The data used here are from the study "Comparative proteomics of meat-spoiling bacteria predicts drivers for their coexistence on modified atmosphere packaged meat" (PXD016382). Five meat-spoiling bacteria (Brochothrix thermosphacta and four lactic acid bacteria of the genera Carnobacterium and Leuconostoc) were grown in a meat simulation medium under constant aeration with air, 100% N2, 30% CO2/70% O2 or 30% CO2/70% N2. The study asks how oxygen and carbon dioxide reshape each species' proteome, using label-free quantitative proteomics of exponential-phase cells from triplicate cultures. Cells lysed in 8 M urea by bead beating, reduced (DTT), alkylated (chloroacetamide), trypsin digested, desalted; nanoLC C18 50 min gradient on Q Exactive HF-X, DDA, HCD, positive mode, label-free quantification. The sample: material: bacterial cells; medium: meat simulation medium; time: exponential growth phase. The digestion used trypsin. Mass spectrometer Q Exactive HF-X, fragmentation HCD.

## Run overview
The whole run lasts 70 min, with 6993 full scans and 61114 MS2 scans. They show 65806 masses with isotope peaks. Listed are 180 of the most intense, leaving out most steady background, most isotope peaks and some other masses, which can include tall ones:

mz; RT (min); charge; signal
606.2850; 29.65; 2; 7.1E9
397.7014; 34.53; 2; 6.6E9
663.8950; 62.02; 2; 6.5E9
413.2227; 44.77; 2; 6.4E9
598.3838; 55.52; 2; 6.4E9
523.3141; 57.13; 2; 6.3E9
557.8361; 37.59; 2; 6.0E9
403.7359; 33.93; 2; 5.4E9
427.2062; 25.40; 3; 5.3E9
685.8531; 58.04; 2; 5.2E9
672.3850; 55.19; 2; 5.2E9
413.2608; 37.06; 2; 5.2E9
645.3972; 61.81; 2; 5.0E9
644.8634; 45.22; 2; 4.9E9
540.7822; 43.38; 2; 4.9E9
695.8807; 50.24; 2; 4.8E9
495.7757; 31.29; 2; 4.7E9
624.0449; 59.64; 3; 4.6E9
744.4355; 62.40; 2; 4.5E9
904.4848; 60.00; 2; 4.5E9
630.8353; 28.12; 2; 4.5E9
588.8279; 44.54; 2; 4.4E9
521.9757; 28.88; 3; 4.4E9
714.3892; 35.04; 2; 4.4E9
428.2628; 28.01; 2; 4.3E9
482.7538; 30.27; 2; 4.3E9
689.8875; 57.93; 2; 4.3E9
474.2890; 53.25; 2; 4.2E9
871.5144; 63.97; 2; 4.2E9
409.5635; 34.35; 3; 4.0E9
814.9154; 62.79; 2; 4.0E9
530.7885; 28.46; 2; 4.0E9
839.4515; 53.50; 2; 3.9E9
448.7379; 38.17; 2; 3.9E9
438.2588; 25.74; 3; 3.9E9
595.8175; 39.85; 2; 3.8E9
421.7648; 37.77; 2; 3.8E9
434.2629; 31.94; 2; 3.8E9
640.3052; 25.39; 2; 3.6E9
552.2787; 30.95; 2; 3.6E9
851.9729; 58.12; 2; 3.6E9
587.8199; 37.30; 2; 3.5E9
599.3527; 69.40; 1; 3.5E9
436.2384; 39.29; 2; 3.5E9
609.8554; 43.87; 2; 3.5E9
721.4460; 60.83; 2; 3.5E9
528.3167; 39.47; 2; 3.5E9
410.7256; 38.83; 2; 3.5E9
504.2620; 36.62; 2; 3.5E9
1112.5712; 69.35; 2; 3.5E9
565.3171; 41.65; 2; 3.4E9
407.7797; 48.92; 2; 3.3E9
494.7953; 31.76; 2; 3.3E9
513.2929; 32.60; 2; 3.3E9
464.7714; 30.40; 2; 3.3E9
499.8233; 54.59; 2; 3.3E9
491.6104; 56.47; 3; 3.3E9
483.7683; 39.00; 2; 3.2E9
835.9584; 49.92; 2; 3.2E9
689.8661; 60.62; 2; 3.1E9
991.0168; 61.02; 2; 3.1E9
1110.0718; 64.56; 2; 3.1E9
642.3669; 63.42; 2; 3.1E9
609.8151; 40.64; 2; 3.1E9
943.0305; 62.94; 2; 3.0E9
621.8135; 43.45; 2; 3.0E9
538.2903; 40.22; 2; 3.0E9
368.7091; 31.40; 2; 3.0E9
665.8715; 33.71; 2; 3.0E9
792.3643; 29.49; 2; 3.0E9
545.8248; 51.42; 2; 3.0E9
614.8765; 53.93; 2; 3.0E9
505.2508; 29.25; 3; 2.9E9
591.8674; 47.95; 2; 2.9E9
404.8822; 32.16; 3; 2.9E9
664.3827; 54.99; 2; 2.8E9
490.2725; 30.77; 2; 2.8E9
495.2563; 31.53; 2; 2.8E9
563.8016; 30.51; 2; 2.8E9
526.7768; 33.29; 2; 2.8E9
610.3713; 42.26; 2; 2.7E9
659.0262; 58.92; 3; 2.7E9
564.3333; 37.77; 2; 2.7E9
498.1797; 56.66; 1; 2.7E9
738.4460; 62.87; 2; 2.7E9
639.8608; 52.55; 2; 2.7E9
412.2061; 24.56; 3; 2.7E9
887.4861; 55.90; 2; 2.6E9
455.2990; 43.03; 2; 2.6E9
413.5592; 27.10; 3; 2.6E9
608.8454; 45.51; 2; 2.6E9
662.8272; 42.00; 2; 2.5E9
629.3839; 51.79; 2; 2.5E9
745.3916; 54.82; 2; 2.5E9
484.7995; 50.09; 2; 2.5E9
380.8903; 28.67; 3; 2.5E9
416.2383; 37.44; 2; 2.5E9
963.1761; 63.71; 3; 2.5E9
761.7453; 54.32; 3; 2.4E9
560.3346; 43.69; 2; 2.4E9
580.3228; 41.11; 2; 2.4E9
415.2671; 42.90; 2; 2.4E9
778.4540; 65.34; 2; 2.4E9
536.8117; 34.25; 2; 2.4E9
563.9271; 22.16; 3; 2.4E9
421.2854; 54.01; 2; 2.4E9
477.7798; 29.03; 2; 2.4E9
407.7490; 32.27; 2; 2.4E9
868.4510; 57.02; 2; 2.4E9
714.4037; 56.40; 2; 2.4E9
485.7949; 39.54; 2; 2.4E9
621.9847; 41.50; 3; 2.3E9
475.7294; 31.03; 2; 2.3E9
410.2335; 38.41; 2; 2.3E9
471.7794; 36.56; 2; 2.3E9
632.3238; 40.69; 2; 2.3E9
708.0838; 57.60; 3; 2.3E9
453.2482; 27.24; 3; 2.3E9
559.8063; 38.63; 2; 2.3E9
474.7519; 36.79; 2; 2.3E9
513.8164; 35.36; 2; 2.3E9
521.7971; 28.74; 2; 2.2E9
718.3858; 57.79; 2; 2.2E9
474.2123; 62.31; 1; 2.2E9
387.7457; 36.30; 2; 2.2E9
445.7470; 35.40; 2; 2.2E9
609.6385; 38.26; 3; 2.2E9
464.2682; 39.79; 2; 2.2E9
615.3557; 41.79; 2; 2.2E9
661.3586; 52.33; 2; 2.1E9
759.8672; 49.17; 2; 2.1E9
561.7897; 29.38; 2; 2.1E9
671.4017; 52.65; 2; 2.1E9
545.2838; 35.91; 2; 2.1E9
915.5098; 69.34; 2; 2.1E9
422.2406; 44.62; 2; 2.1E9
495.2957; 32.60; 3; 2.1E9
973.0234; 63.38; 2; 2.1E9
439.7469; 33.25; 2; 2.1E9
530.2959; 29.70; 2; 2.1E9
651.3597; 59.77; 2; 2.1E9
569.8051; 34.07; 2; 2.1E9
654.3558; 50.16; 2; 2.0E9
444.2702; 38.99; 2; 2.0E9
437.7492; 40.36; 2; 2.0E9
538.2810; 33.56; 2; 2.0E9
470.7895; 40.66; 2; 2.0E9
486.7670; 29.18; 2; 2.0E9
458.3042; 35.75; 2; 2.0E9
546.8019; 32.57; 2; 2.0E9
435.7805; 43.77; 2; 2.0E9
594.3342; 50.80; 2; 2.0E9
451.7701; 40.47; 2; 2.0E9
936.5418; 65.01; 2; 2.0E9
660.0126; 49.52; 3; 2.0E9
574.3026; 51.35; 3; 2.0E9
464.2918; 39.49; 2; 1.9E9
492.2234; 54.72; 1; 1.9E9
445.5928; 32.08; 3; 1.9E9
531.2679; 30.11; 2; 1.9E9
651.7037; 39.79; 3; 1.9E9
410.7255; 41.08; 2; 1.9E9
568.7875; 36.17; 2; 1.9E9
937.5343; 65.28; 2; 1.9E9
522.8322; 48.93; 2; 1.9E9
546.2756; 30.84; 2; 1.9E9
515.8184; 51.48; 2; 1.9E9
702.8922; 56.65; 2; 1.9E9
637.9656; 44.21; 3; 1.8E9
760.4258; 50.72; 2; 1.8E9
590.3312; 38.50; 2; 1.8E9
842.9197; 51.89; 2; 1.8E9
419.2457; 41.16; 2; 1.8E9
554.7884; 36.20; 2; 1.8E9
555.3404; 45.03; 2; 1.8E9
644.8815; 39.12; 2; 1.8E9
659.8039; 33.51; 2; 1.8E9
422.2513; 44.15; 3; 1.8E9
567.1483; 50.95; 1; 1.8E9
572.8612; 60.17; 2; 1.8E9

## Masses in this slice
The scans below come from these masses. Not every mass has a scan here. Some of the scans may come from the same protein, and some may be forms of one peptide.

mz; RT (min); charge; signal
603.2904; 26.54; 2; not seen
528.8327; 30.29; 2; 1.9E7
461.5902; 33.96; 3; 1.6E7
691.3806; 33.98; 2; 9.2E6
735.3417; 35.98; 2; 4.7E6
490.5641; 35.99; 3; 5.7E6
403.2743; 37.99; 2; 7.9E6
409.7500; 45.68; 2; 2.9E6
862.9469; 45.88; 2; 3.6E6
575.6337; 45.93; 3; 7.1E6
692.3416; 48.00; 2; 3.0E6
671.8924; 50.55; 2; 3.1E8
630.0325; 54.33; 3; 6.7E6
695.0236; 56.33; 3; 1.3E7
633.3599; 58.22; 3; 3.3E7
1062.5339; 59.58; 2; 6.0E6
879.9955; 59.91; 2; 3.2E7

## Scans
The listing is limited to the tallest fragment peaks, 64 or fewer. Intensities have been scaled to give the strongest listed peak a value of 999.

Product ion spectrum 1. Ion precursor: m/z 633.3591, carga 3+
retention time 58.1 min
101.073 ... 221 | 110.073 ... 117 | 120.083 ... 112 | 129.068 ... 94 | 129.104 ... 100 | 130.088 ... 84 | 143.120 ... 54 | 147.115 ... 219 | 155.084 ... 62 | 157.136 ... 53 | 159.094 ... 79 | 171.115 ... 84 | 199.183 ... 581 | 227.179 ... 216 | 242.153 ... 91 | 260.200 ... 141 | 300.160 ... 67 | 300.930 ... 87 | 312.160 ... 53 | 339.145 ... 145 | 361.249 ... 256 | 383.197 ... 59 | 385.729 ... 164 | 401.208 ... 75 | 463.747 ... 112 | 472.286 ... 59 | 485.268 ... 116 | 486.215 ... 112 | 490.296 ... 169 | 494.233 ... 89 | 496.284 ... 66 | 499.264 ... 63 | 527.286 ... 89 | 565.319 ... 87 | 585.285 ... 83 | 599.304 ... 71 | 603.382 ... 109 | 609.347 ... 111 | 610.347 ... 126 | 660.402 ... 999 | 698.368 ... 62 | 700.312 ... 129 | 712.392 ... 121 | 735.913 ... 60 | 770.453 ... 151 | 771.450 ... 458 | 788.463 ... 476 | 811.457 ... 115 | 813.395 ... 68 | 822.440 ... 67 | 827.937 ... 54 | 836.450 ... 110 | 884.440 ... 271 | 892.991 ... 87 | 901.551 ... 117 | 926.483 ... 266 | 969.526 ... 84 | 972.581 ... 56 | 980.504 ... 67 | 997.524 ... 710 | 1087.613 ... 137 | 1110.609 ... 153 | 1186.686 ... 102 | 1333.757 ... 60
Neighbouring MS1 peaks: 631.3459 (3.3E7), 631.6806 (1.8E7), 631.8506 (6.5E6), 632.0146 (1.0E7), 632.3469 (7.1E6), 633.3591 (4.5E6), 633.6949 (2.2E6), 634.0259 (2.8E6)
Labelled peaks: 147.115 (y1) | 260.200 (y2) | 361.249 (y3) | 490.296 (y4) | 603.382 (y5) | 660.402 (y6) | 788.463 (y7) | 901.551 (y8) | 972.581 (y9) | 1087.613 (y10) | 1186.686 (y11) | 1333.757 (y12) | 735.913 (y13^2) | 836.450 (y15^2) | 892.991 (y16^2) | 227.179 (b2) | 565.319 (b5) | 712.392 (b6) | 811.457 (b7) | 926.483 (b8) | 463.747 (b8^2) | 997.524 (b9) | 499.264 (b9^2) | 1110.609 (b10) | 129.104 (y1-H2O) | 130.088 (y1-NH3) | 472.286 (y4-H2O) | 770.453 (y7-H2O) | 385.729 (y7-H2O^2) | 827.937 (y15-NH3^2) | 980.504 (b9-NH3) | 199.183 (a2) | 969.526 (a9) | 143.120 (internal-GL-CO) | 171.115 (internal-GL) | 242.153 (internal-LQ) | 300.160 (internal-DAL) | 339.145 (internal-SNH) | 401.208 (internal-GLET) | 486.215 (internal-SNHF) | 101.073 (imm(Q)) | 110.073 (imm(H)) | 120.083 (imm(F))
Likeliest peptide: ILSNHFVDALQGLETLK
Certainty: confident
Protein: Thiol reductant ABC exporter subunit CydD (cydD, A0A2R7ZYA6)

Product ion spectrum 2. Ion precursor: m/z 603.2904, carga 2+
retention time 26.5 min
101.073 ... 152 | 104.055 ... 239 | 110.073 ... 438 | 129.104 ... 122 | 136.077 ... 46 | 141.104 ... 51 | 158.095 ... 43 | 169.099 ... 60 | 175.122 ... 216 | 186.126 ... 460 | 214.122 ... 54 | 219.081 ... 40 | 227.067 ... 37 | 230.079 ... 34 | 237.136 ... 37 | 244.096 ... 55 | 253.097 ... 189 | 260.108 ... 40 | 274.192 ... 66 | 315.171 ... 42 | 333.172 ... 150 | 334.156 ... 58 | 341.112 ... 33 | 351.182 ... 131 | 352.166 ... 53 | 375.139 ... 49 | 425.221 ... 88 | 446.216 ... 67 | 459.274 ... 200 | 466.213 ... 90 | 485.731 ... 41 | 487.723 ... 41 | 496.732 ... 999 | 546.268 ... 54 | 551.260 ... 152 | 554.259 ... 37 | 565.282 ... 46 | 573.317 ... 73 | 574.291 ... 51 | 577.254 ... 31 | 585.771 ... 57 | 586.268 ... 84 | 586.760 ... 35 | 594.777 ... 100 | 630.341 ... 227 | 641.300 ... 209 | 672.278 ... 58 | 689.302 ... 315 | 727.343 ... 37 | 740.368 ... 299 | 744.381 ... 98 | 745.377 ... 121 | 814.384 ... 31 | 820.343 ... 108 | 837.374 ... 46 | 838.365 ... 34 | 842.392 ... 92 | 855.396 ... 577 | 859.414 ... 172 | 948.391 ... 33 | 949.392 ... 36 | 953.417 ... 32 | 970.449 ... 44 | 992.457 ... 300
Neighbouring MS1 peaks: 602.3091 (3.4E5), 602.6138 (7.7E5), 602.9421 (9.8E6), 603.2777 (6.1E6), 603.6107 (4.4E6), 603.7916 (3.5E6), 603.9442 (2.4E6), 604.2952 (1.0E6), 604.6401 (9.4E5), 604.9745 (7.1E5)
Labelled peaks: 175.122 (y1) | 425.221 (y3) | 554.259 (y4) | 641.300 (y5) | 740.368 (y6) | 855.396 (y7) | 992.457 (y8) | 496.732 (y8^2) | 546.268 (y9^2) | 214.122 (b2) | 351.182 (b3) | 466.213 (b4) | 565.282 (b5) | 158.095 (y1-NH3) | 838.365 (y7-NH3) | 487.723 (y8-H2O^2) | 333.172 (b3-H2O) | 334.156 (b3-NH3) | 186.126 (a2) | 594.777 (precursor-NH3^2) | 237.136 (internal-VH) | 253.097 (internal-HD) | 352.166 (internal-VHD) | 110.073 (imm(H)) | 136.077 (imm(Y))
Likeliest peptide: NVHDVSESYR
Certainty: confident
Protein: Thiol reductant ABC exporter subunit CydD (cydD, A0A2R7ZYA6)
Further peaks fit a co-eluting peptide: KGEMQDMQNNGNGQVR (3+, m/z 602.61): 274.192 (y2) | 315.171 (b3) | 446.216 (b4) | 459.274 (y4) | 573.317 (y5) | 630.341 (y6) | 689.302 (b6) | 744.381 (y7) | 820.343 (b7)

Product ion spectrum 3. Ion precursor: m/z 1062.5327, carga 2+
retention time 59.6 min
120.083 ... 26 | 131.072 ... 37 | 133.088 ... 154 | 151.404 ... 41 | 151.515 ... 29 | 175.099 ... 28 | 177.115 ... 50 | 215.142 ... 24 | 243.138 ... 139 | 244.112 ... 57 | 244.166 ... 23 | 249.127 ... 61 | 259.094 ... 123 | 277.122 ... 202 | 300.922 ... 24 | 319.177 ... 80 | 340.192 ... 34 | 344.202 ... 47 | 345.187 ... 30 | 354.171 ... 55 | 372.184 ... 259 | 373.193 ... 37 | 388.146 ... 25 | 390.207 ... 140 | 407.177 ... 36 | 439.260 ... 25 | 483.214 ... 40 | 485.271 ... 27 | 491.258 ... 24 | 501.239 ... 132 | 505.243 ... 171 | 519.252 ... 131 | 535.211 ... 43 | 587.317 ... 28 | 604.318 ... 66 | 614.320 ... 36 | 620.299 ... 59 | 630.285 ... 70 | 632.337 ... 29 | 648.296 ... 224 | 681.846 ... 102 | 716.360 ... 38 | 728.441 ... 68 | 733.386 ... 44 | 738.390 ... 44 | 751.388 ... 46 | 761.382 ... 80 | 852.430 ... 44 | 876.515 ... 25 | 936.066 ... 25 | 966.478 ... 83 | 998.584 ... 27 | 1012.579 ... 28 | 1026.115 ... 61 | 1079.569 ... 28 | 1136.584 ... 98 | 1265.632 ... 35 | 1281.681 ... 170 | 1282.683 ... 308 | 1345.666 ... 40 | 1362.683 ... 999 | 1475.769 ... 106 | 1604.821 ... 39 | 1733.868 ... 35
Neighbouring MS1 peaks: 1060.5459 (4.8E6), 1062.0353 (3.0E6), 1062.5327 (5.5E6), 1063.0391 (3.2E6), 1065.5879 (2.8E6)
Labelled peaks: 319.177 (y3) | 505.243 (y5) | 604.318 (y6) | 751.388 (y7) | 852.430 (y8) | 966.478 (y9) | 1079.569 (y10) | 1136.584 (y11) | 1265.632 (y12) | 1362.683 (y13) | 681.846 (y13^2) | 1475.769 (y14) | 738.390 (y14^2) | 1604.821 (y15) | 1733.868 (y16) | 277.122 (b2) | 390.207 (b3) | 519.252 (b4) | 648.296 (b5) | 761.382 (b6) | 1345.666 (y13-NH3) | 501.239 (b4-H2O) | 630.285 (b5-H2O) | 249.127 (a2) | 491.258 (a4) | 620.299 (a5) | 733.386 (a6) | 215.142 (internal-IE-CO) | 243.138 (internal-IE) | 259.094 (internal-EE) | 340.192 (internal-ELP) | 354.171 (internal-IEE-H2O) | 372.184 (internal-IEE) | 485.271 (internal-IEEL) | 120.083 (imm(F))
Likeliest peptide: EFIEELPEGLNTFVGESGR via the M+1 peak
Certainty: confident
Protein: Thiol reductant ABC exporter subunit CydD (cydD, A0A2R7ZYA6)

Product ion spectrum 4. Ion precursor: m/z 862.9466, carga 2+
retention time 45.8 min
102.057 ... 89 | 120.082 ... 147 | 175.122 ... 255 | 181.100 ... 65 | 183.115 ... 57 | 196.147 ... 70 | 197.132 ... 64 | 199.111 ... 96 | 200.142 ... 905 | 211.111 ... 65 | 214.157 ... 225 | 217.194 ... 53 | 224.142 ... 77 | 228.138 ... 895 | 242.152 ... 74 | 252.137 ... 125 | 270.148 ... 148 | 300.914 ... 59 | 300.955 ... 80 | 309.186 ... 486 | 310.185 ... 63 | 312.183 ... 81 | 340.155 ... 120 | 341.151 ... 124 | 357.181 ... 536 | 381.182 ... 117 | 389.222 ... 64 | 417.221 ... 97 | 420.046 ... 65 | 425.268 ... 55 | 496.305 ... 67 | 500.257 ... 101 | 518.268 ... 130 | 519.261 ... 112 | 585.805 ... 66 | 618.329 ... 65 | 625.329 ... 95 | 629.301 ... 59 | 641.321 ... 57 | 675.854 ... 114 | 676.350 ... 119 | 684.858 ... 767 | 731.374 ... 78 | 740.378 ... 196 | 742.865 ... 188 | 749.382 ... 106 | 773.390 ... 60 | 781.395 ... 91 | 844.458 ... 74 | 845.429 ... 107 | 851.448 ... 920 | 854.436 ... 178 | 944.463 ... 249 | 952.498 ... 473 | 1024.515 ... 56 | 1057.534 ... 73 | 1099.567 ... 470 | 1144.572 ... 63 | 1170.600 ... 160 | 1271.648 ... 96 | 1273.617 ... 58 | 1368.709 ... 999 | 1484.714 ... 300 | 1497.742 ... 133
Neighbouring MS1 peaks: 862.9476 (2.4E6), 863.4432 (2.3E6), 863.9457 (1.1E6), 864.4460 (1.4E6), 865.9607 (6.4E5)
Labelled peaks: 175.122 (y1) | 312.183 (y2) | 425.268 (y3) | 496.305 (y4) | 851.448 (y7) | 952.498 (y8) | 1099.567 (y9) | 1170.600 (y10) | 585.805 (y10^2) | 1271.648 (y11) | 1368.709 (y12) | 684.858 (y12^2) | 1497.742 (y13) | 749.382 (y13^2) | 228.138 (b2) | 357.181 (b3) | 773.390 (b7) | 417.221 (y7-H2O^2) | 675.854 (y12-H2O^2) | 676.350 (y12-NH3^2) | 740.378 (y13-H2O^2) | 211.111 (b2-NH3) | 340.155 (b3-NH3) | 200.142 (a2) | 854.436 (precursor-NH3^2) | 181.100 (internal-PT-H2O) | 199.111 (internal-PT) | 252.137 (internal-PTA-H2O) | 270.148 (internal-PTA) | 518.268 (internal-PTAFT) | 102.057 (imm(E)) | 120.082 (imm(F))
Likeliest peptide: NIEPTAFTPEEALHR
Certainty: confident
Protein: HAD family hydrolase (MX635_04950, A0AAW8RBX5)
Further peaks fit a co-eluting peptide: QLPNESIYYVGDTAR (2+, m/z 863.44): 242.152 (b2) | 519.261 (y5) | 618.329 (y6) | 781.395 (y7) | 944.463 (y8) | 1144.572 (y10) | 1273.617 (y11) | 1484.714 (y13)

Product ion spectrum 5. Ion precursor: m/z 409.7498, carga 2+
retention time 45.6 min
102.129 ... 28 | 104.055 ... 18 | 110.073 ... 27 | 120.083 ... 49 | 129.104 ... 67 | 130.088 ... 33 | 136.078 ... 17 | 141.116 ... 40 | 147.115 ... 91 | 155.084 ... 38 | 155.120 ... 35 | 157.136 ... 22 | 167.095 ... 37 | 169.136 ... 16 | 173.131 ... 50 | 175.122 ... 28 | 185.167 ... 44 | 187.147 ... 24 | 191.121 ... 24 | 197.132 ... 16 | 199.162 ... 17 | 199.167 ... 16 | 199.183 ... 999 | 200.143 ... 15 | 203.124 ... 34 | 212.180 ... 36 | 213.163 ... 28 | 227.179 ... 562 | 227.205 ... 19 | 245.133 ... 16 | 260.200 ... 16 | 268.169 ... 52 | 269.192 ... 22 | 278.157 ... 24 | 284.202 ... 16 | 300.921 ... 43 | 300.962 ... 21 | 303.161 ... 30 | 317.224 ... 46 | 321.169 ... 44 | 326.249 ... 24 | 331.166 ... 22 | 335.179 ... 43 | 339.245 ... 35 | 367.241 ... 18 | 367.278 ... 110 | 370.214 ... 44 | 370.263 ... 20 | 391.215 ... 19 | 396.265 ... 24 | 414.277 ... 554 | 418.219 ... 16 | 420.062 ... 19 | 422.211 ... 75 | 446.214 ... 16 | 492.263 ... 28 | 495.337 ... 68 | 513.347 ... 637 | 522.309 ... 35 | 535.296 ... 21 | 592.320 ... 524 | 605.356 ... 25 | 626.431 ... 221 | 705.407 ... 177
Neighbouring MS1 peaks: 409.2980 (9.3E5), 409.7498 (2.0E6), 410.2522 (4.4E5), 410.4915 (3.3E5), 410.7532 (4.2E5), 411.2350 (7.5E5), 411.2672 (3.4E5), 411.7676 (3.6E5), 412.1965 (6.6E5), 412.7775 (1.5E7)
Labelled peaks: 147.115 (y1) | 278.157 (y2) | 335.179 (y3) | 422.211 (y4) | 535.296 (y5) | 592.320 (y6) | 705.407 (y7) | 227.179 (b2) | 284.202 (b3) | 129.104 (y1-H2O) | 130.088 (y1-NH3) | 199.183 (a2) | 104.055 (imm(M))
Likeliest peptide: LLGLSGMK
Certainty: confident
Protein: Thiol reductant ABC exporter subunit CydD (cydD, A0A2R7ZYA6)

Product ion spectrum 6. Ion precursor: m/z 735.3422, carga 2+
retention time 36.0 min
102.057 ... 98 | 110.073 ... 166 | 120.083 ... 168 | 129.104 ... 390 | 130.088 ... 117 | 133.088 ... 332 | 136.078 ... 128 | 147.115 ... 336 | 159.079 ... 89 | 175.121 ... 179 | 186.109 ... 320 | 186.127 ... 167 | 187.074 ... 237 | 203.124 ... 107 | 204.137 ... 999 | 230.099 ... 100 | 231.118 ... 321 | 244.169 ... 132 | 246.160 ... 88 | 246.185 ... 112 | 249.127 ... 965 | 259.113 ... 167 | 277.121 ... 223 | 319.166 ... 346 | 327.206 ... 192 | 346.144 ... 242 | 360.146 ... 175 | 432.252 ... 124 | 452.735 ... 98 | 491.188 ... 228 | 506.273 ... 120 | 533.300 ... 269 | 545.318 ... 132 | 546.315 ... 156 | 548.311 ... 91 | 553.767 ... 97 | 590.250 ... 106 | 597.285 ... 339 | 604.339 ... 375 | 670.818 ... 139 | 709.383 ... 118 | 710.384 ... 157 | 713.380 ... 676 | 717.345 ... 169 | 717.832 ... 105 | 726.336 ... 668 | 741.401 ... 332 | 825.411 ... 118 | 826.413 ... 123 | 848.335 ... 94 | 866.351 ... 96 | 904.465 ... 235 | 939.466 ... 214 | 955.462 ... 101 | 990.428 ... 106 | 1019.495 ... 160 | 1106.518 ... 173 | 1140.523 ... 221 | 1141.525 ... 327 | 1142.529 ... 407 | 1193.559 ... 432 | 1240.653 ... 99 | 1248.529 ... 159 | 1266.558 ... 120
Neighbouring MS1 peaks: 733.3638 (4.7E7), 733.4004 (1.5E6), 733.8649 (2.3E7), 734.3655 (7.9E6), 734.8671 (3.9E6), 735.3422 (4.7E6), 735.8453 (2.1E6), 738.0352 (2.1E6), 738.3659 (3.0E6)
Labelled peaks: 147.115 (y1) | 204.137 (y2) | 319.166 (y3) | 432.252 (y4) | 533.300 (y5) | 604.339 (y6) | 741.401 (y7) | 904.465 (y8) | 452.735 (y8^2) | 1019.495 (y9) | 1106.518 (y10) | 553.767 (y10^2) | 1193.559 (y11) | 597.285 (y11^2) | 670.818 (y12^2) | 277.121 (b2) | 866.351 (b7) | 129.104 (y1-H2O) | 130.088 (y1-NH3) | 186.127 (y2-H2O) | 259.113 (b2-H2O) | 346.144 (b3-H2O) | 848.335 (b7-H2O) | 1248.529 (b11-H2O) | 102.057 (a1) | 249.127 (a2) | 726.336 (precursor-H2O^2) | 110.073 (imm(H)) | 120.083 (imm(F)) | 136.078 (imm(Y))
Likeliest peptide: EFSSDYHATLDGK
Certainty: confident
Protein: Thiol reductant ABC exporter subunit CydD (cydD, A0A2R7ZYA6)

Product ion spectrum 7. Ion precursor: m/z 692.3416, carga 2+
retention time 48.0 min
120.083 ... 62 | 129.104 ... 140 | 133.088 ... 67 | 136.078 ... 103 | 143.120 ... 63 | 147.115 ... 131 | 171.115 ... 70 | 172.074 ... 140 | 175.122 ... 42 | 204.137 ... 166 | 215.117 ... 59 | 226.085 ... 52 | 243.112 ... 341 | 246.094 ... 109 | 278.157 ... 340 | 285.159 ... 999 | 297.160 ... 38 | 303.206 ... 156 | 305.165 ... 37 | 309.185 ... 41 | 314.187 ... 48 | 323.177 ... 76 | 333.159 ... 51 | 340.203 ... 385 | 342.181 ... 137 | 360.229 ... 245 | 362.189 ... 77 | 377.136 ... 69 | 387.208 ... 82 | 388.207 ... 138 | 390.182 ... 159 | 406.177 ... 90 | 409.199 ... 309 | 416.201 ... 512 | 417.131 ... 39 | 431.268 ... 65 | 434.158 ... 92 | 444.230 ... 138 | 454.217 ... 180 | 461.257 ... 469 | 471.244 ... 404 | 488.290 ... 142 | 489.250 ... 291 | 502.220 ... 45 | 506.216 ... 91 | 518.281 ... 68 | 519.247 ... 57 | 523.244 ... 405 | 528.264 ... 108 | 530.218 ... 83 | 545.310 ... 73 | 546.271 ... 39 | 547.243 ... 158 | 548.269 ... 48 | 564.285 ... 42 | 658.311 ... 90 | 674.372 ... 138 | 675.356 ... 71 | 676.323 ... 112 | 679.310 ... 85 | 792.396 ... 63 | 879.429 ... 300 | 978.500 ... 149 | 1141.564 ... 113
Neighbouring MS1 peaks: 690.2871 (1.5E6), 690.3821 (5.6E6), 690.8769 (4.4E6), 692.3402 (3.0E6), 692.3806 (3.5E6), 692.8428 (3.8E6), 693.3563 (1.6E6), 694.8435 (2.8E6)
Labelled peaks: 175.122 (y1) | 548.269 (y4) | 679.310 (y5) | 792.396 (y6) | 879.429 (y7) | 978.500 (y8) | 1141.564 (y9) | 172.074 (b2) | 243.112 (b3) | 406.177 (b4) | 226.085 (b3-NH3) | 215.117 (a3) | 136.078 (imm(Y))
Likeliest peptide: NGAYVSLMNQMR
Certainty: confident
Protein: Thiol reductant ABC exporter subunit CydD (cydD, A0A2R7ZYA6)

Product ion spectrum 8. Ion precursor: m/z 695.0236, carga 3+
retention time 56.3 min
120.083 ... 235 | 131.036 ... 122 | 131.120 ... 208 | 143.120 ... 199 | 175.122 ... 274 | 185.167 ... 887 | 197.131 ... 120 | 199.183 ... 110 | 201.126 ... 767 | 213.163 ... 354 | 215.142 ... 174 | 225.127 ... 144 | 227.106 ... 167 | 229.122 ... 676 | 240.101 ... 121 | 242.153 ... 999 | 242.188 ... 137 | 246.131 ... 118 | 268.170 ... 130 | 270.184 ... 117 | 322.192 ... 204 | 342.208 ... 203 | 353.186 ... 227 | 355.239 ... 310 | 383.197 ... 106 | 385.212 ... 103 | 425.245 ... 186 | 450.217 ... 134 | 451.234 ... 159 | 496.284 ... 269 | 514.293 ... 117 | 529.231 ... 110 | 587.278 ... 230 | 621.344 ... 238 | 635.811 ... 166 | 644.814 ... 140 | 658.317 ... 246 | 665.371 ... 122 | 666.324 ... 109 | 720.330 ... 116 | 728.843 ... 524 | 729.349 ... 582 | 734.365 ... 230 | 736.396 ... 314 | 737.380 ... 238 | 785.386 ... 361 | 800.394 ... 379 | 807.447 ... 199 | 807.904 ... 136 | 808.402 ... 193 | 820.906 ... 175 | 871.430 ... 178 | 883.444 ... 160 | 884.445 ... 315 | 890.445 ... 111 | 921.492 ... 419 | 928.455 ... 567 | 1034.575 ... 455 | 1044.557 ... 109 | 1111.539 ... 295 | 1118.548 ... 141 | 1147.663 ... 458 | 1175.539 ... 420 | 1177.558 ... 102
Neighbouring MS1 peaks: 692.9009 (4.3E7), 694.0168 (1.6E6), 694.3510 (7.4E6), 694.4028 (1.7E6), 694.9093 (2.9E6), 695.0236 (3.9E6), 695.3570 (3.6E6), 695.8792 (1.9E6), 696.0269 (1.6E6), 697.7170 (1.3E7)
Labelled peaks: none
Likeliest peptide: no confident match

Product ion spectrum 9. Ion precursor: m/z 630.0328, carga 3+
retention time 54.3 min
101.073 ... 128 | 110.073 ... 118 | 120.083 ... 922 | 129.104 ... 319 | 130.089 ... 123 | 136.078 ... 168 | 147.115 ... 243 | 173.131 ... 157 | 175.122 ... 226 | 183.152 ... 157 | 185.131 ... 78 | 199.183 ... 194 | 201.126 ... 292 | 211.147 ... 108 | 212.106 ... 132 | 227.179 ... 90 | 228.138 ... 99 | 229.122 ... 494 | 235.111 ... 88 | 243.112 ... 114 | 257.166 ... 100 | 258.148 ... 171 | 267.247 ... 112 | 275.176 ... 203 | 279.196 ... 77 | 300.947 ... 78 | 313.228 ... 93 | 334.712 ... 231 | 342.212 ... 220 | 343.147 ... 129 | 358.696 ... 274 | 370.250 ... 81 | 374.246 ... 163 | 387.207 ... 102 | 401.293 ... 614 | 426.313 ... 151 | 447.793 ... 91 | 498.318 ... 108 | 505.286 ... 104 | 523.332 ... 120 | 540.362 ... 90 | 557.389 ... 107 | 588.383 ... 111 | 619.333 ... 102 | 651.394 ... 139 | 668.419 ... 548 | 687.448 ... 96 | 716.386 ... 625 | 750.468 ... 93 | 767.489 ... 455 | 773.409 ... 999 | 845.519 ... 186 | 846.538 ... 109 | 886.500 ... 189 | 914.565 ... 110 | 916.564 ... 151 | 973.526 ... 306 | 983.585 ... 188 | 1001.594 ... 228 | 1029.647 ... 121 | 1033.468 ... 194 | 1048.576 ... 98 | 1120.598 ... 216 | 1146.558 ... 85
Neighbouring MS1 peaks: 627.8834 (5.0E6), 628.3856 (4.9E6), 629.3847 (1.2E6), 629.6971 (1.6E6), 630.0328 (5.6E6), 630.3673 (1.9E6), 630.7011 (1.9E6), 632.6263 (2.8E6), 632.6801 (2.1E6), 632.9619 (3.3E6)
Labelled peaks: 147.115 (y1) | 275.176 (y2) | 374.246 (y3) | 505.286 (y4) | 619.333 (y5) | 716.386 (y6) | 358.696 (y6^2) | 773.409 (y7) | 387.207 (y7^2) | 886.500 (y8) | 973.526 (y9) | 1120.598 (y10) | 313.228 (b3) | 426.313 (b4) | 540.362 (b5) | 668.419 (b6) | 334.712 (b6^2) | 767.489 (b7) | 914.565 (b8) | 1001.594 (b9) | 129.104 (y1-H2O) | 130.089 (y1-NH3) | 257.166 (y2-H2O) | 258.148 (y2-NH3) | 523.332 (b5-NH3) | 651.394 (b6-NH3) | 750.468 (b7-NH3) | 983.585 (b9-H2O) | 173.131 (internal-SL-CO) | 185.131 (internal-AL) | 199.183 (internal-LL-CO) | 201.126 (internal-SL) | 212.106 (internal-PN) | 227.179 (internal-LL) | 228.138 (internal-LN) | 235.111 (internal-FS) | 243.112 (internal-NQ) | 343.147 (internal-PNM) | 101.073 (imm(Q)) | 120.083 (imm(F))
Likeliest peptide: KALLNQVFSLGPNMVQK via the M+1 peak
Certainty: confident
Protein: Thiol reductant ABC exporter subunit CydD (cydD, A0A2R7ZYA6)

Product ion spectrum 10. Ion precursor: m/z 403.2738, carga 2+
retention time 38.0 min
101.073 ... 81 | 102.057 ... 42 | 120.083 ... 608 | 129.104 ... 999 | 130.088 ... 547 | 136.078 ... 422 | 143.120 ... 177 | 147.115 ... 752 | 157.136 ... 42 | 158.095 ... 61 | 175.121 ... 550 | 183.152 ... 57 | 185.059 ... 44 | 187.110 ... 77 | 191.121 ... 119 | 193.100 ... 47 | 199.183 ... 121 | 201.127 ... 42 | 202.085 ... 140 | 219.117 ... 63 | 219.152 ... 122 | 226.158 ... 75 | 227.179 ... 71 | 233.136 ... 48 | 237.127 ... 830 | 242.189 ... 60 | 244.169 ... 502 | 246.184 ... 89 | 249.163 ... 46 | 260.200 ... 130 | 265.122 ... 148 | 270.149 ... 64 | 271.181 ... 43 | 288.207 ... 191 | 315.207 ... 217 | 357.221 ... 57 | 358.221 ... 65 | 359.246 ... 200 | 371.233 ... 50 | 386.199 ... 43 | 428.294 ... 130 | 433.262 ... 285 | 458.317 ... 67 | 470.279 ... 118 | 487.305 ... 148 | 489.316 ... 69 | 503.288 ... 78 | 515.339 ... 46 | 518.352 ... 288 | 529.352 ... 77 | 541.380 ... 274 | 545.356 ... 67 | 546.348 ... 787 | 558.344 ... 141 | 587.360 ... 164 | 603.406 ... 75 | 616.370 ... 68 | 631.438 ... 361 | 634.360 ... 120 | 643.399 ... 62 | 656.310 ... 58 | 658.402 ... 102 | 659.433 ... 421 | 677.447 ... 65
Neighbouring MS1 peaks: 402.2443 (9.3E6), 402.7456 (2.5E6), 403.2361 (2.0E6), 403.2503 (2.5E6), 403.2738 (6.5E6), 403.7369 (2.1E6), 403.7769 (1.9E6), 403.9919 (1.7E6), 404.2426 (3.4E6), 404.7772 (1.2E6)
Labelled peaks: none
Likeliest peptide: no peptide assigned

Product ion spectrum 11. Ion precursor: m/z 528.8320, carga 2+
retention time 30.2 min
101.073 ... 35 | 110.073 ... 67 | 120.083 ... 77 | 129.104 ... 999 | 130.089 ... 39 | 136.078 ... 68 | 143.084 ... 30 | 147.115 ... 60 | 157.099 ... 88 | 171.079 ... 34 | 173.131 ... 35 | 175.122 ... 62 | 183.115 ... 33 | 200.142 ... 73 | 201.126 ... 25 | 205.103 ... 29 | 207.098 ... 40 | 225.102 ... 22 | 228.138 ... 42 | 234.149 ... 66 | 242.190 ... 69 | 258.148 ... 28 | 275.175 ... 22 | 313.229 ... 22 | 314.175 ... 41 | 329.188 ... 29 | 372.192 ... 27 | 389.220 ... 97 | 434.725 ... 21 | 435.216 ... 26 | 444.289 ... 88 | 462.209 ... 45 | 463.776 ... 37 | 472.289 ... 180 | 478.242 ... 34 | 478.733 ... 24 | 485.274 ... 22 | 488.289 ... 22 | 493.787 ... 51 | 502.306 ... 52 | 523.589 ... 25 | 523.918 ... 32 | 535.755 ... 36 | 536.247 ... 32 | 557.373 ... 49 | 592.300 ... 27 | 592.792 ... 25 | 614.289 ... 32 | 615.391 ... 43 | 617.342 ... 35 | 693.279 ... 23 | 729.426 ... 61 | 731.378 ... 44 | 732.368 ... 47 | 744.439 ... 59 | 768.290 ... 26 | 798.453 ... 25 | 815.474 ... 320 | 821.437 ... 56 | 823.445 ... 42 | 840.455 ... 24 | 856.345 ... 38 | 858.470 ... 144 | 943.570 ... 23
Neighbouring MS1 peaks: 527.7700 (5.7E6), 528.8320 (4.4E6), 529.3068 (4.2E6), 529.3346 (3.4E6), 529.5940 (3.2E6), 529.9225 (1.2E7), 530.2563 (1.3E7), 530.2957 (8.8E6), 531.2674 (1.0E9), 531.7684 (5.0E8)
Labelled peaks: 147.115 (y1) | 275.175 (y2) | 389.220 (y3) | 502.306 (y4) | 615.391 (y5) | 744.439 (y6) | 815.474 (y7) | 943.570 (y8) | 472.289 (y8^2) | 242.190 (b2) | 313.229 (b3) | 129.104 (y1-H2O) | 130.089 (y1-NH3) | 258.148 (y2-NH3) | 372.192 (y3-NH3) | 485.274 (y4-NH3) | 798.453 (y7-NH3) | 463.776 (y8-NH3^2) | 314.175 (internal-AEI) | 329.188 (internal-KAE) | 101.073 (imm(Q))
Likeliest peptide: IKAEIINQK
Certainty: confident
Protein: HAD family hydrolase (MX635_04950, A0AAW8RBX5)

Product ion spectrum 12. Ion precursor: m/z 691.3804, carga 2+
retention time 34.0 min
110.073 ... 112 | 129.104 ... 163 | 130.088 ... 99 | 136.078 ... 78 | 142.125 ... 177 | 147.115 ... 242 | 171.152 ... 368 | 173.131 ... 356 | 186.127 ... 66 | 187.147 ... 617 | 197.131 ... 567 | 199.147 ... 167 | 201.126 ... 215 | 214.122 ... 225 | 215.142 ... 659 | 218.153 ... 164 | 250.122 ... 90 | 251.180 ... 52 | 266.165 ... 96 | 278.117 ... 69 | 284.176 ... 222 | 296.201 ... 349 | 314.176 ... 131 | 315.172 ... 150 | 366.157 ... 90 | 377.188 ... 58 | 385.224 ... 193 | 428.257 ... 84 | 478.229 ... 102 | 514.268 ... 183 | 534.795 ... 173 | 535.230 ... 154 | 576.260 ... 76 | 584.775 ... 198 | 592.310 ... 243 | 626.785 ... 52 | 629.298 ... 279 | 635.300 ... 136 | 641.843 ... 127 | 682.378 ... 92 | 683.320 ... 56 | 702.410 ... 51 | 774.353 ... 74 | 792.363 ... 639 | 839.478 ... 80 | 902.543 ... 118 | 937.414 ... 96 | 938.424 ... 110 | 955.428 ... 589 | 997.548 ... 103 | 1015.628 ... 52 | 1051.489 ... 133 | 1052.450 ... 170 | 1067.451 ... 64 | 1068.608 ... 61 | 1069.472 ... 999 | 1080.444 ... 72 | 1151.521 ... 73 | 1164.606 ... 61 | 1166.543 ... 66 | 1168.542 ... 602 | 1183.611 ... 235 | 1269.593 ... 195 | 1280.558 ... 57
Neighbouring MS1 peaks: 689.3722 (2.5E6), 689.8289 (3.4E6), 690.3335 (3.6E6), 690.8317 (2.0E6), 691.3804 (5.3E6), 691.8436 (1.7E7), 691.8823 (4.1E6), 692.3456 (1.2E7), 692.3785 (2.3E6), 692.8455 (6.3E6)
Labelled peaks: 147.115 (y1) | 218.153 (y2) | 702.410 (y6) | 839.478 (y7) | 997.548 (y9) | 534.795 (y10^2) | 1183.611 (y11) | 592.310 (y11^2) | 641.843 (y12^2) | 199.147 (b2) | 314.176 (b3) | 1164.606 (b11) | 129.104 (y1-H2O) | 130.088 (y1-NH3) | 201.126 (y2-NH3) | 171.152 (a2) | 682.378 (precursor-H2O^2) | 110.073 (imm(H))
Likeliest peptide: VVDAGTHEELLAK
Certainty: confident
Protein: Thiol reductant ABC exporter subunit CydD (cydD, A0A2R7ZYA6)
Further peaks fit a co-eluting peptide: ITVNYYDETHK (2+, m/z 691.84): 215.142 (b2) | 284.176 (y2) | 385.224 (y3) | 428.257 (b4) | 514.268 (y4) | 629.298 (y5) | 792.363 (y6) | 955.428 (y7) | 1069.472 (y8) | 1168.542 (y9) | 1269.593 (y10)

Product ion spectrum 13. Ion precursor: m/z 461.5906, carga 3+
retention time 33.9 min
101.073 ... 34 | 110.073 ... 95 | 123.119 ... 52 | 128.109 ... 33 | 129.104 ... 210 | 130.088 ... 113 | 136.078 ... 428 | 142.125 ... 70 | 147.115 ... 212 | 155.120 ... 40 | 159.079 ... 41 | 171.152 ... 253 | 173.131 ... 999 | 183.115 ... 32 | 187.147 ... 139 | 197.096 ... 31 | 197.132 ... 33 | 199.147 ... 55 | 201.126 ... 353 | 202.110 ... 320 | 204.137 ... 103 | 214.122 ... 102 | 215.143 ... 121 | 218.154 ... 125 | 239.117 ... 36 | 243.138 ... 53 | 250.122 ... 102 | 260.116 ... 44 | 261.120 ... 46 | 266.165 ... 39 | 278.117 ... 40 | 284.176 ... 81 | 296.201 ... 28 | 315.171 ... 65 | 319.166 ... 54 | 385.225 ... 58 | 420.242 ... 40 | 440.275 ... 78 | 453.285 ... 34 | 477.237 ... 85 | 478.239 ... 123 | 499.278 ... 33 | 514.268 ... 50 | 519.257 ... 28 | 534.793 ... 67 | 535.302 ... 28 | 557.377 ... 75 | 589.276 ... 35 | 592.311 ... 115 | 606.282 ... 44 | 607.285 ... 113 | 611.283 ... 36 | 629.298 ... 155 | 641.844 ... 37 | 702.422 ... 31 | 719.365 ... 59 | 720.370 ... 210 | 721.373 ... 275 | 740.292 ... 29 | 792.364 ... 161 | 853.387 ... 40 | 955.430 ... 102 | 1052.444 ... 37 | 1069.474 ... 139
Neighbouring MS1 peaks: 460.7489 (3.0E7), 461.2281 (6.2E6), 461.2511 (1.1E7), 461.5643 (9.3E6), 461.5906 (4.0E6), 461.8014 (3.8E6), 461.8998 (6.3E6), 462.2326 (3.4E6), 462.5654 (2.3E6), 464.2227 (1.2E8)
Labelled peaks: 147.115 (y1) | 218.154 (y2) | 702.422 (y6) | 420.242 (y7^2) | 499.278 (y9^2) | 534.793 (y10^2) | 592.311 (y11^2) | 641.844 (y12^2) | 199.147 (b2) | 129.104 (y1-H2O) | 130.088 (y1-NH3) | 201.126 (y2-NH3) | 171.152 (a2) | 110.073 (imm(H))
Likeliest peptide: VVDAGTHEELLAK via the M+1 peak
Certainty: confident
Protein: Thiol reductant ABC exporter subunit CydD (cydD, A0A2R7ZYA6)

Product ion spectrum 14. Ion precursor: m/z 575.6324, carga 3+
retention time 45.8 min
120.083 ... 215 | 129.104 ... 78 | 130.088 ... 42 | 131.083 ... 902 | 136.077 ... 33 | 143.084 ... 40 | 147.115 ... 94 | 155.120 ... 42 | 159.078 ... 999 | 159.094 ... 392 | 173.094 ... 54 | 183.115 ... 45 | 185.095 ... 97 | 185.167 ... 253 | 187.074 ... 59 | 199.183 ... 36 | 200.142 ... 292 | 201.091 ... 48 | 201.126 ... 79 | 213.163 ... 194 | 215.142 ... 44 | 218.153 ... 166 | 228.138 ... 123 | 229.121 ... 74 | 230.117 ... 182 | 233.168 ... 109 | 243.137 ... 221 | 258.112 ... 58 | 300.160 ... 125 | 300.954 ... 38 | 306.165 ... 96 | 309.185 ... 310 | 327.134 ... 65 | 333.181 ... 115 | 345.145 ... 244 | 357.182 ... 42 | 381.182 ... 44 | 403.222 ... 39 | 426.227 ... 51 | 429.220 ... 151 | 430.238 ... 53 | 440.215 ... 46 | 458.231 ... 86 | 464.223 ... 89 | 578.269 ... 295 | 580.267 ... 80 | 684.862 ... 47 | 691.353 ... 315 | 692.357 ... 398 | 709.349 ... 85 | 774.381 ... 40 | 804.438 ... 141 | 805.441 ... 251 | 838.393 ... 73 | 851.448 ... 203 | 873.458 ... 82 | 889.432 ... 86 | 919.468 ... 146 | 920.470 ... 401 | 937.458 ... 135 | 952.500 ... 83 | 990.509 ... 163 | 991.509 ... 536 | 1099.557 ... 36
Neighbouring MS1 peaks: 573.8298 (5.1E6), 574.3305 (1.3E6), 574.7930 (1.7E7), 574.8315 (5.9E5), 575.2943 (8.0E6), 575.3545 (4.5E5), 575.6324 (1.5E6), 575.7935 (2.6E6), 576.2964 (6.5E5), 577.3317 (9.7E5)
The same neutral mass as scan 4, at another charge and at about the same time. Recurring here: that scan's b2, b3, y7, y8, y9 and y12^2.
Labelled peaks: 851.448 (y7) | 426.227 (y7^2) | 952.500 (y8) | 1099.557 (y9) | 684.862 (y12^2) | 228.138 (b2) | 357.182 (b3) | 200.142 (a2) | 120.083 (imm(F))
Likeliest peptide: NIEPTAFTPEEALHR
Certainty: probable
Protein: HAD family hydrolase (MX635_04950, A0AAW8RBX5)
Further peaks fit a co-eluting peptide: SAADLLNMDAK (2+, m/z 574.79): 147.115 (y1) | 159.078 (b2) | 218.153 (y2) | 230.117 (b3) | 333.181 (y3) | 345.145 (b4) | 458.231 (b5) | 464.223 (y4) | 578.269 (y5) | 691.353 (y6) | 804.438 (y7) | 919.468 (y8) | 990.509 (y9)

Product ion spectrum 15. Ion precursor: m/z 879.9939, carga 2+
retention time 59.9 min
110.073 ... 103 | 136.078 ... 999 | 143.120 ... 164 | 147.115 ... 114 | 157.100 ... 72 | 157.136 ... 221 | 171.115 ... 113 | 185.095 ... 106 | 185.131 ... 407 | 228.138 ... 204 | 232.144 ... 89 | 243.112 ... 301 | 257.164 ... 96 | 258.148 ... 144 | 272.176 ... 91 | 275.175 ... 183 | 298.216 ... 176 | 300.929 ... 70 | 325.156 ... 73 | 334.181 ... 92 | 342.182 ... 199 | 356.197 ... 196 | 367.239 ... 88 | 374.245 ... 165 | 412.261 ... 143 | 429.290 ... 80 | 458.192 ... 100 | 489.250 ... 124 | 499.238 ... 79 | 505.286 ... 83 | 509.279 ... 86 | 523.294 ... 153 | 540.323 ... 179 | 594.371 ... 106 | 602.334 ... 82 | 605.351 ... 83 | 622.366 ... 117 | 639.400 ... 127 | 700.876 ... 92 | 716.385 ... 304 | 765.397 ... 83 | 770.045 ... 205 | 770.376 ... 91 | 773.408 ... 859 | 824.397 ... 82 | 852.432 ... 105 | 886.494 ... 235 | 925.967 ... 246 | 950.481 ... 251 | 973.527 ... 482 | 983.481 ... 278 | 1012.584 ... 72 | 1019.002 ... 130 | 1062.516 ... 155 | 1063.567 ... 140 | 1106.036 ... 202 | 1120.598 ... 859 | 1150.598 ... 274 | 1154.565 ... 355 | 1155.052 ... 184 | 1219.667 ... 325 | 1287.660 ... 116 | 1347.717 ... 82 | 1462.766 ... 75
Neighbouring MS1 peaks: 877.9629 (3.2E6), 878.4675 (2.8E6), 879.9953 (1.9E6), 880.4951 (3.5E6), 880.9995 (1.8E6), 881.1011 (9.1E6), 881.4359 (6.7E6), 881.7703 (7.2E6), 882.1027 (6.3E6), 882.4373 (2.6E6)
Labelled peaks: 147.115 (y1) | 275.175 (y2) | 374.245 (y3) | 505.286 (y4) | 716.385 (y6) | 773.408 (y7) | 886.494 (y8) | 973.527 (y9) | 1120.598 (y10) | 1219.667 (y11) | 1347.717 (y12) | 185.131 (b2) | 298.216 (b3) | 412.261 (b4) | 540.323 (b5) | 257.164 (y2-H2O) | 258.148 (y2-NH3) | 523.294 (b5-NH3) | 622.366 (b6-NH3) | 157.136 (a2) | 143.120 (internal-LG-CO) | 171.115 (internal-LG) | 228.138 (internal-LN) | 243.112 (internal-NQ) | 334.181 (internal-VFS) | 342.182 (internal-NQV) | 356.197 (internal-LNQ) | 489.250 (internal-NQVF)
Likeliest peptide: ALLNQVFSLGPNMVQK
Certainty: confident
Protein: Thiol reductant ABC exporter subunit CydD (cydD, A0A2R7ZYA6)

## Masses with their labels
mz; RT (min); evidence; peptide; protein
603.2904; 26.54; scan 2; NVHDVSESYR; cydD
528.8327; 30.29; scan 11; IKAEIINQK; HAD family hydrolase (A0AAW8RBX5)
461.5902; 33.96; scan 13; VVDAGTHEELLAK via the M+1 peak; cydD
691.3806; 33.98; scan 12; VVDAGTHEELLAK; cydD
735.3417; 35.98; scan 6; EFSSDYHATLDGK; cydD
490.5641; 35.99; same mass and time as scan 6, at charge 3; EFSSDYHATLDGK; cydD
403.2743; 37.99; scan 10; unknown; -
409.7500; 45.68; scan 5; LLGLSGMK; cydD
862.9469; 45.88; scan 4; NIEPTAFTPEEALHR; HAD family hydrolase (A0AAW8RBX5)
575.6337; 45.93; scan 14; NIEPTAFTPEEALHR; HAD family hydrolase (A0AAW8RBX5)
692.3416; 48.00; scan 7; NGAYVSLMNQMR; cydD
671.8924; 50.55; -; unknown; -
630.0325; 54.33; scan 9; KALLNQVFSLGPNMVQK via the M+1 peak; cydD
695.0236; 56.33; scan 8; unknown; -
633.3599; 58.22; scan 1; ILSNHFVDALQGLETLK; cydD
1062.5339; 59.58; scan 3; EFIEELPEGLNTFVGESGR via the M+1 peak; cydD
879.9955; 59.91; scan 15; ALLNQVFSLGPNMVQK; cydD

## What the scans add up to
- Scans 1, 2, 3, 5, 6, 7, 9, 12, 13 and 15: 9 peptides of Thiol reductant ABC exporter subunit CydD (cydD, A0A2R7ZYA6). These scans cover residues 6-13, 91-107, 191-207, 218-227, 289-301, 454-472 and 550-574 of its 580 residues.
- Scans 4, 11 and 14: 2 peptides of HAD family hydrolase (MX635_04950, A0AAW8RBX5). These scans cover residues 22-36 and 159-167 of its 170 residues.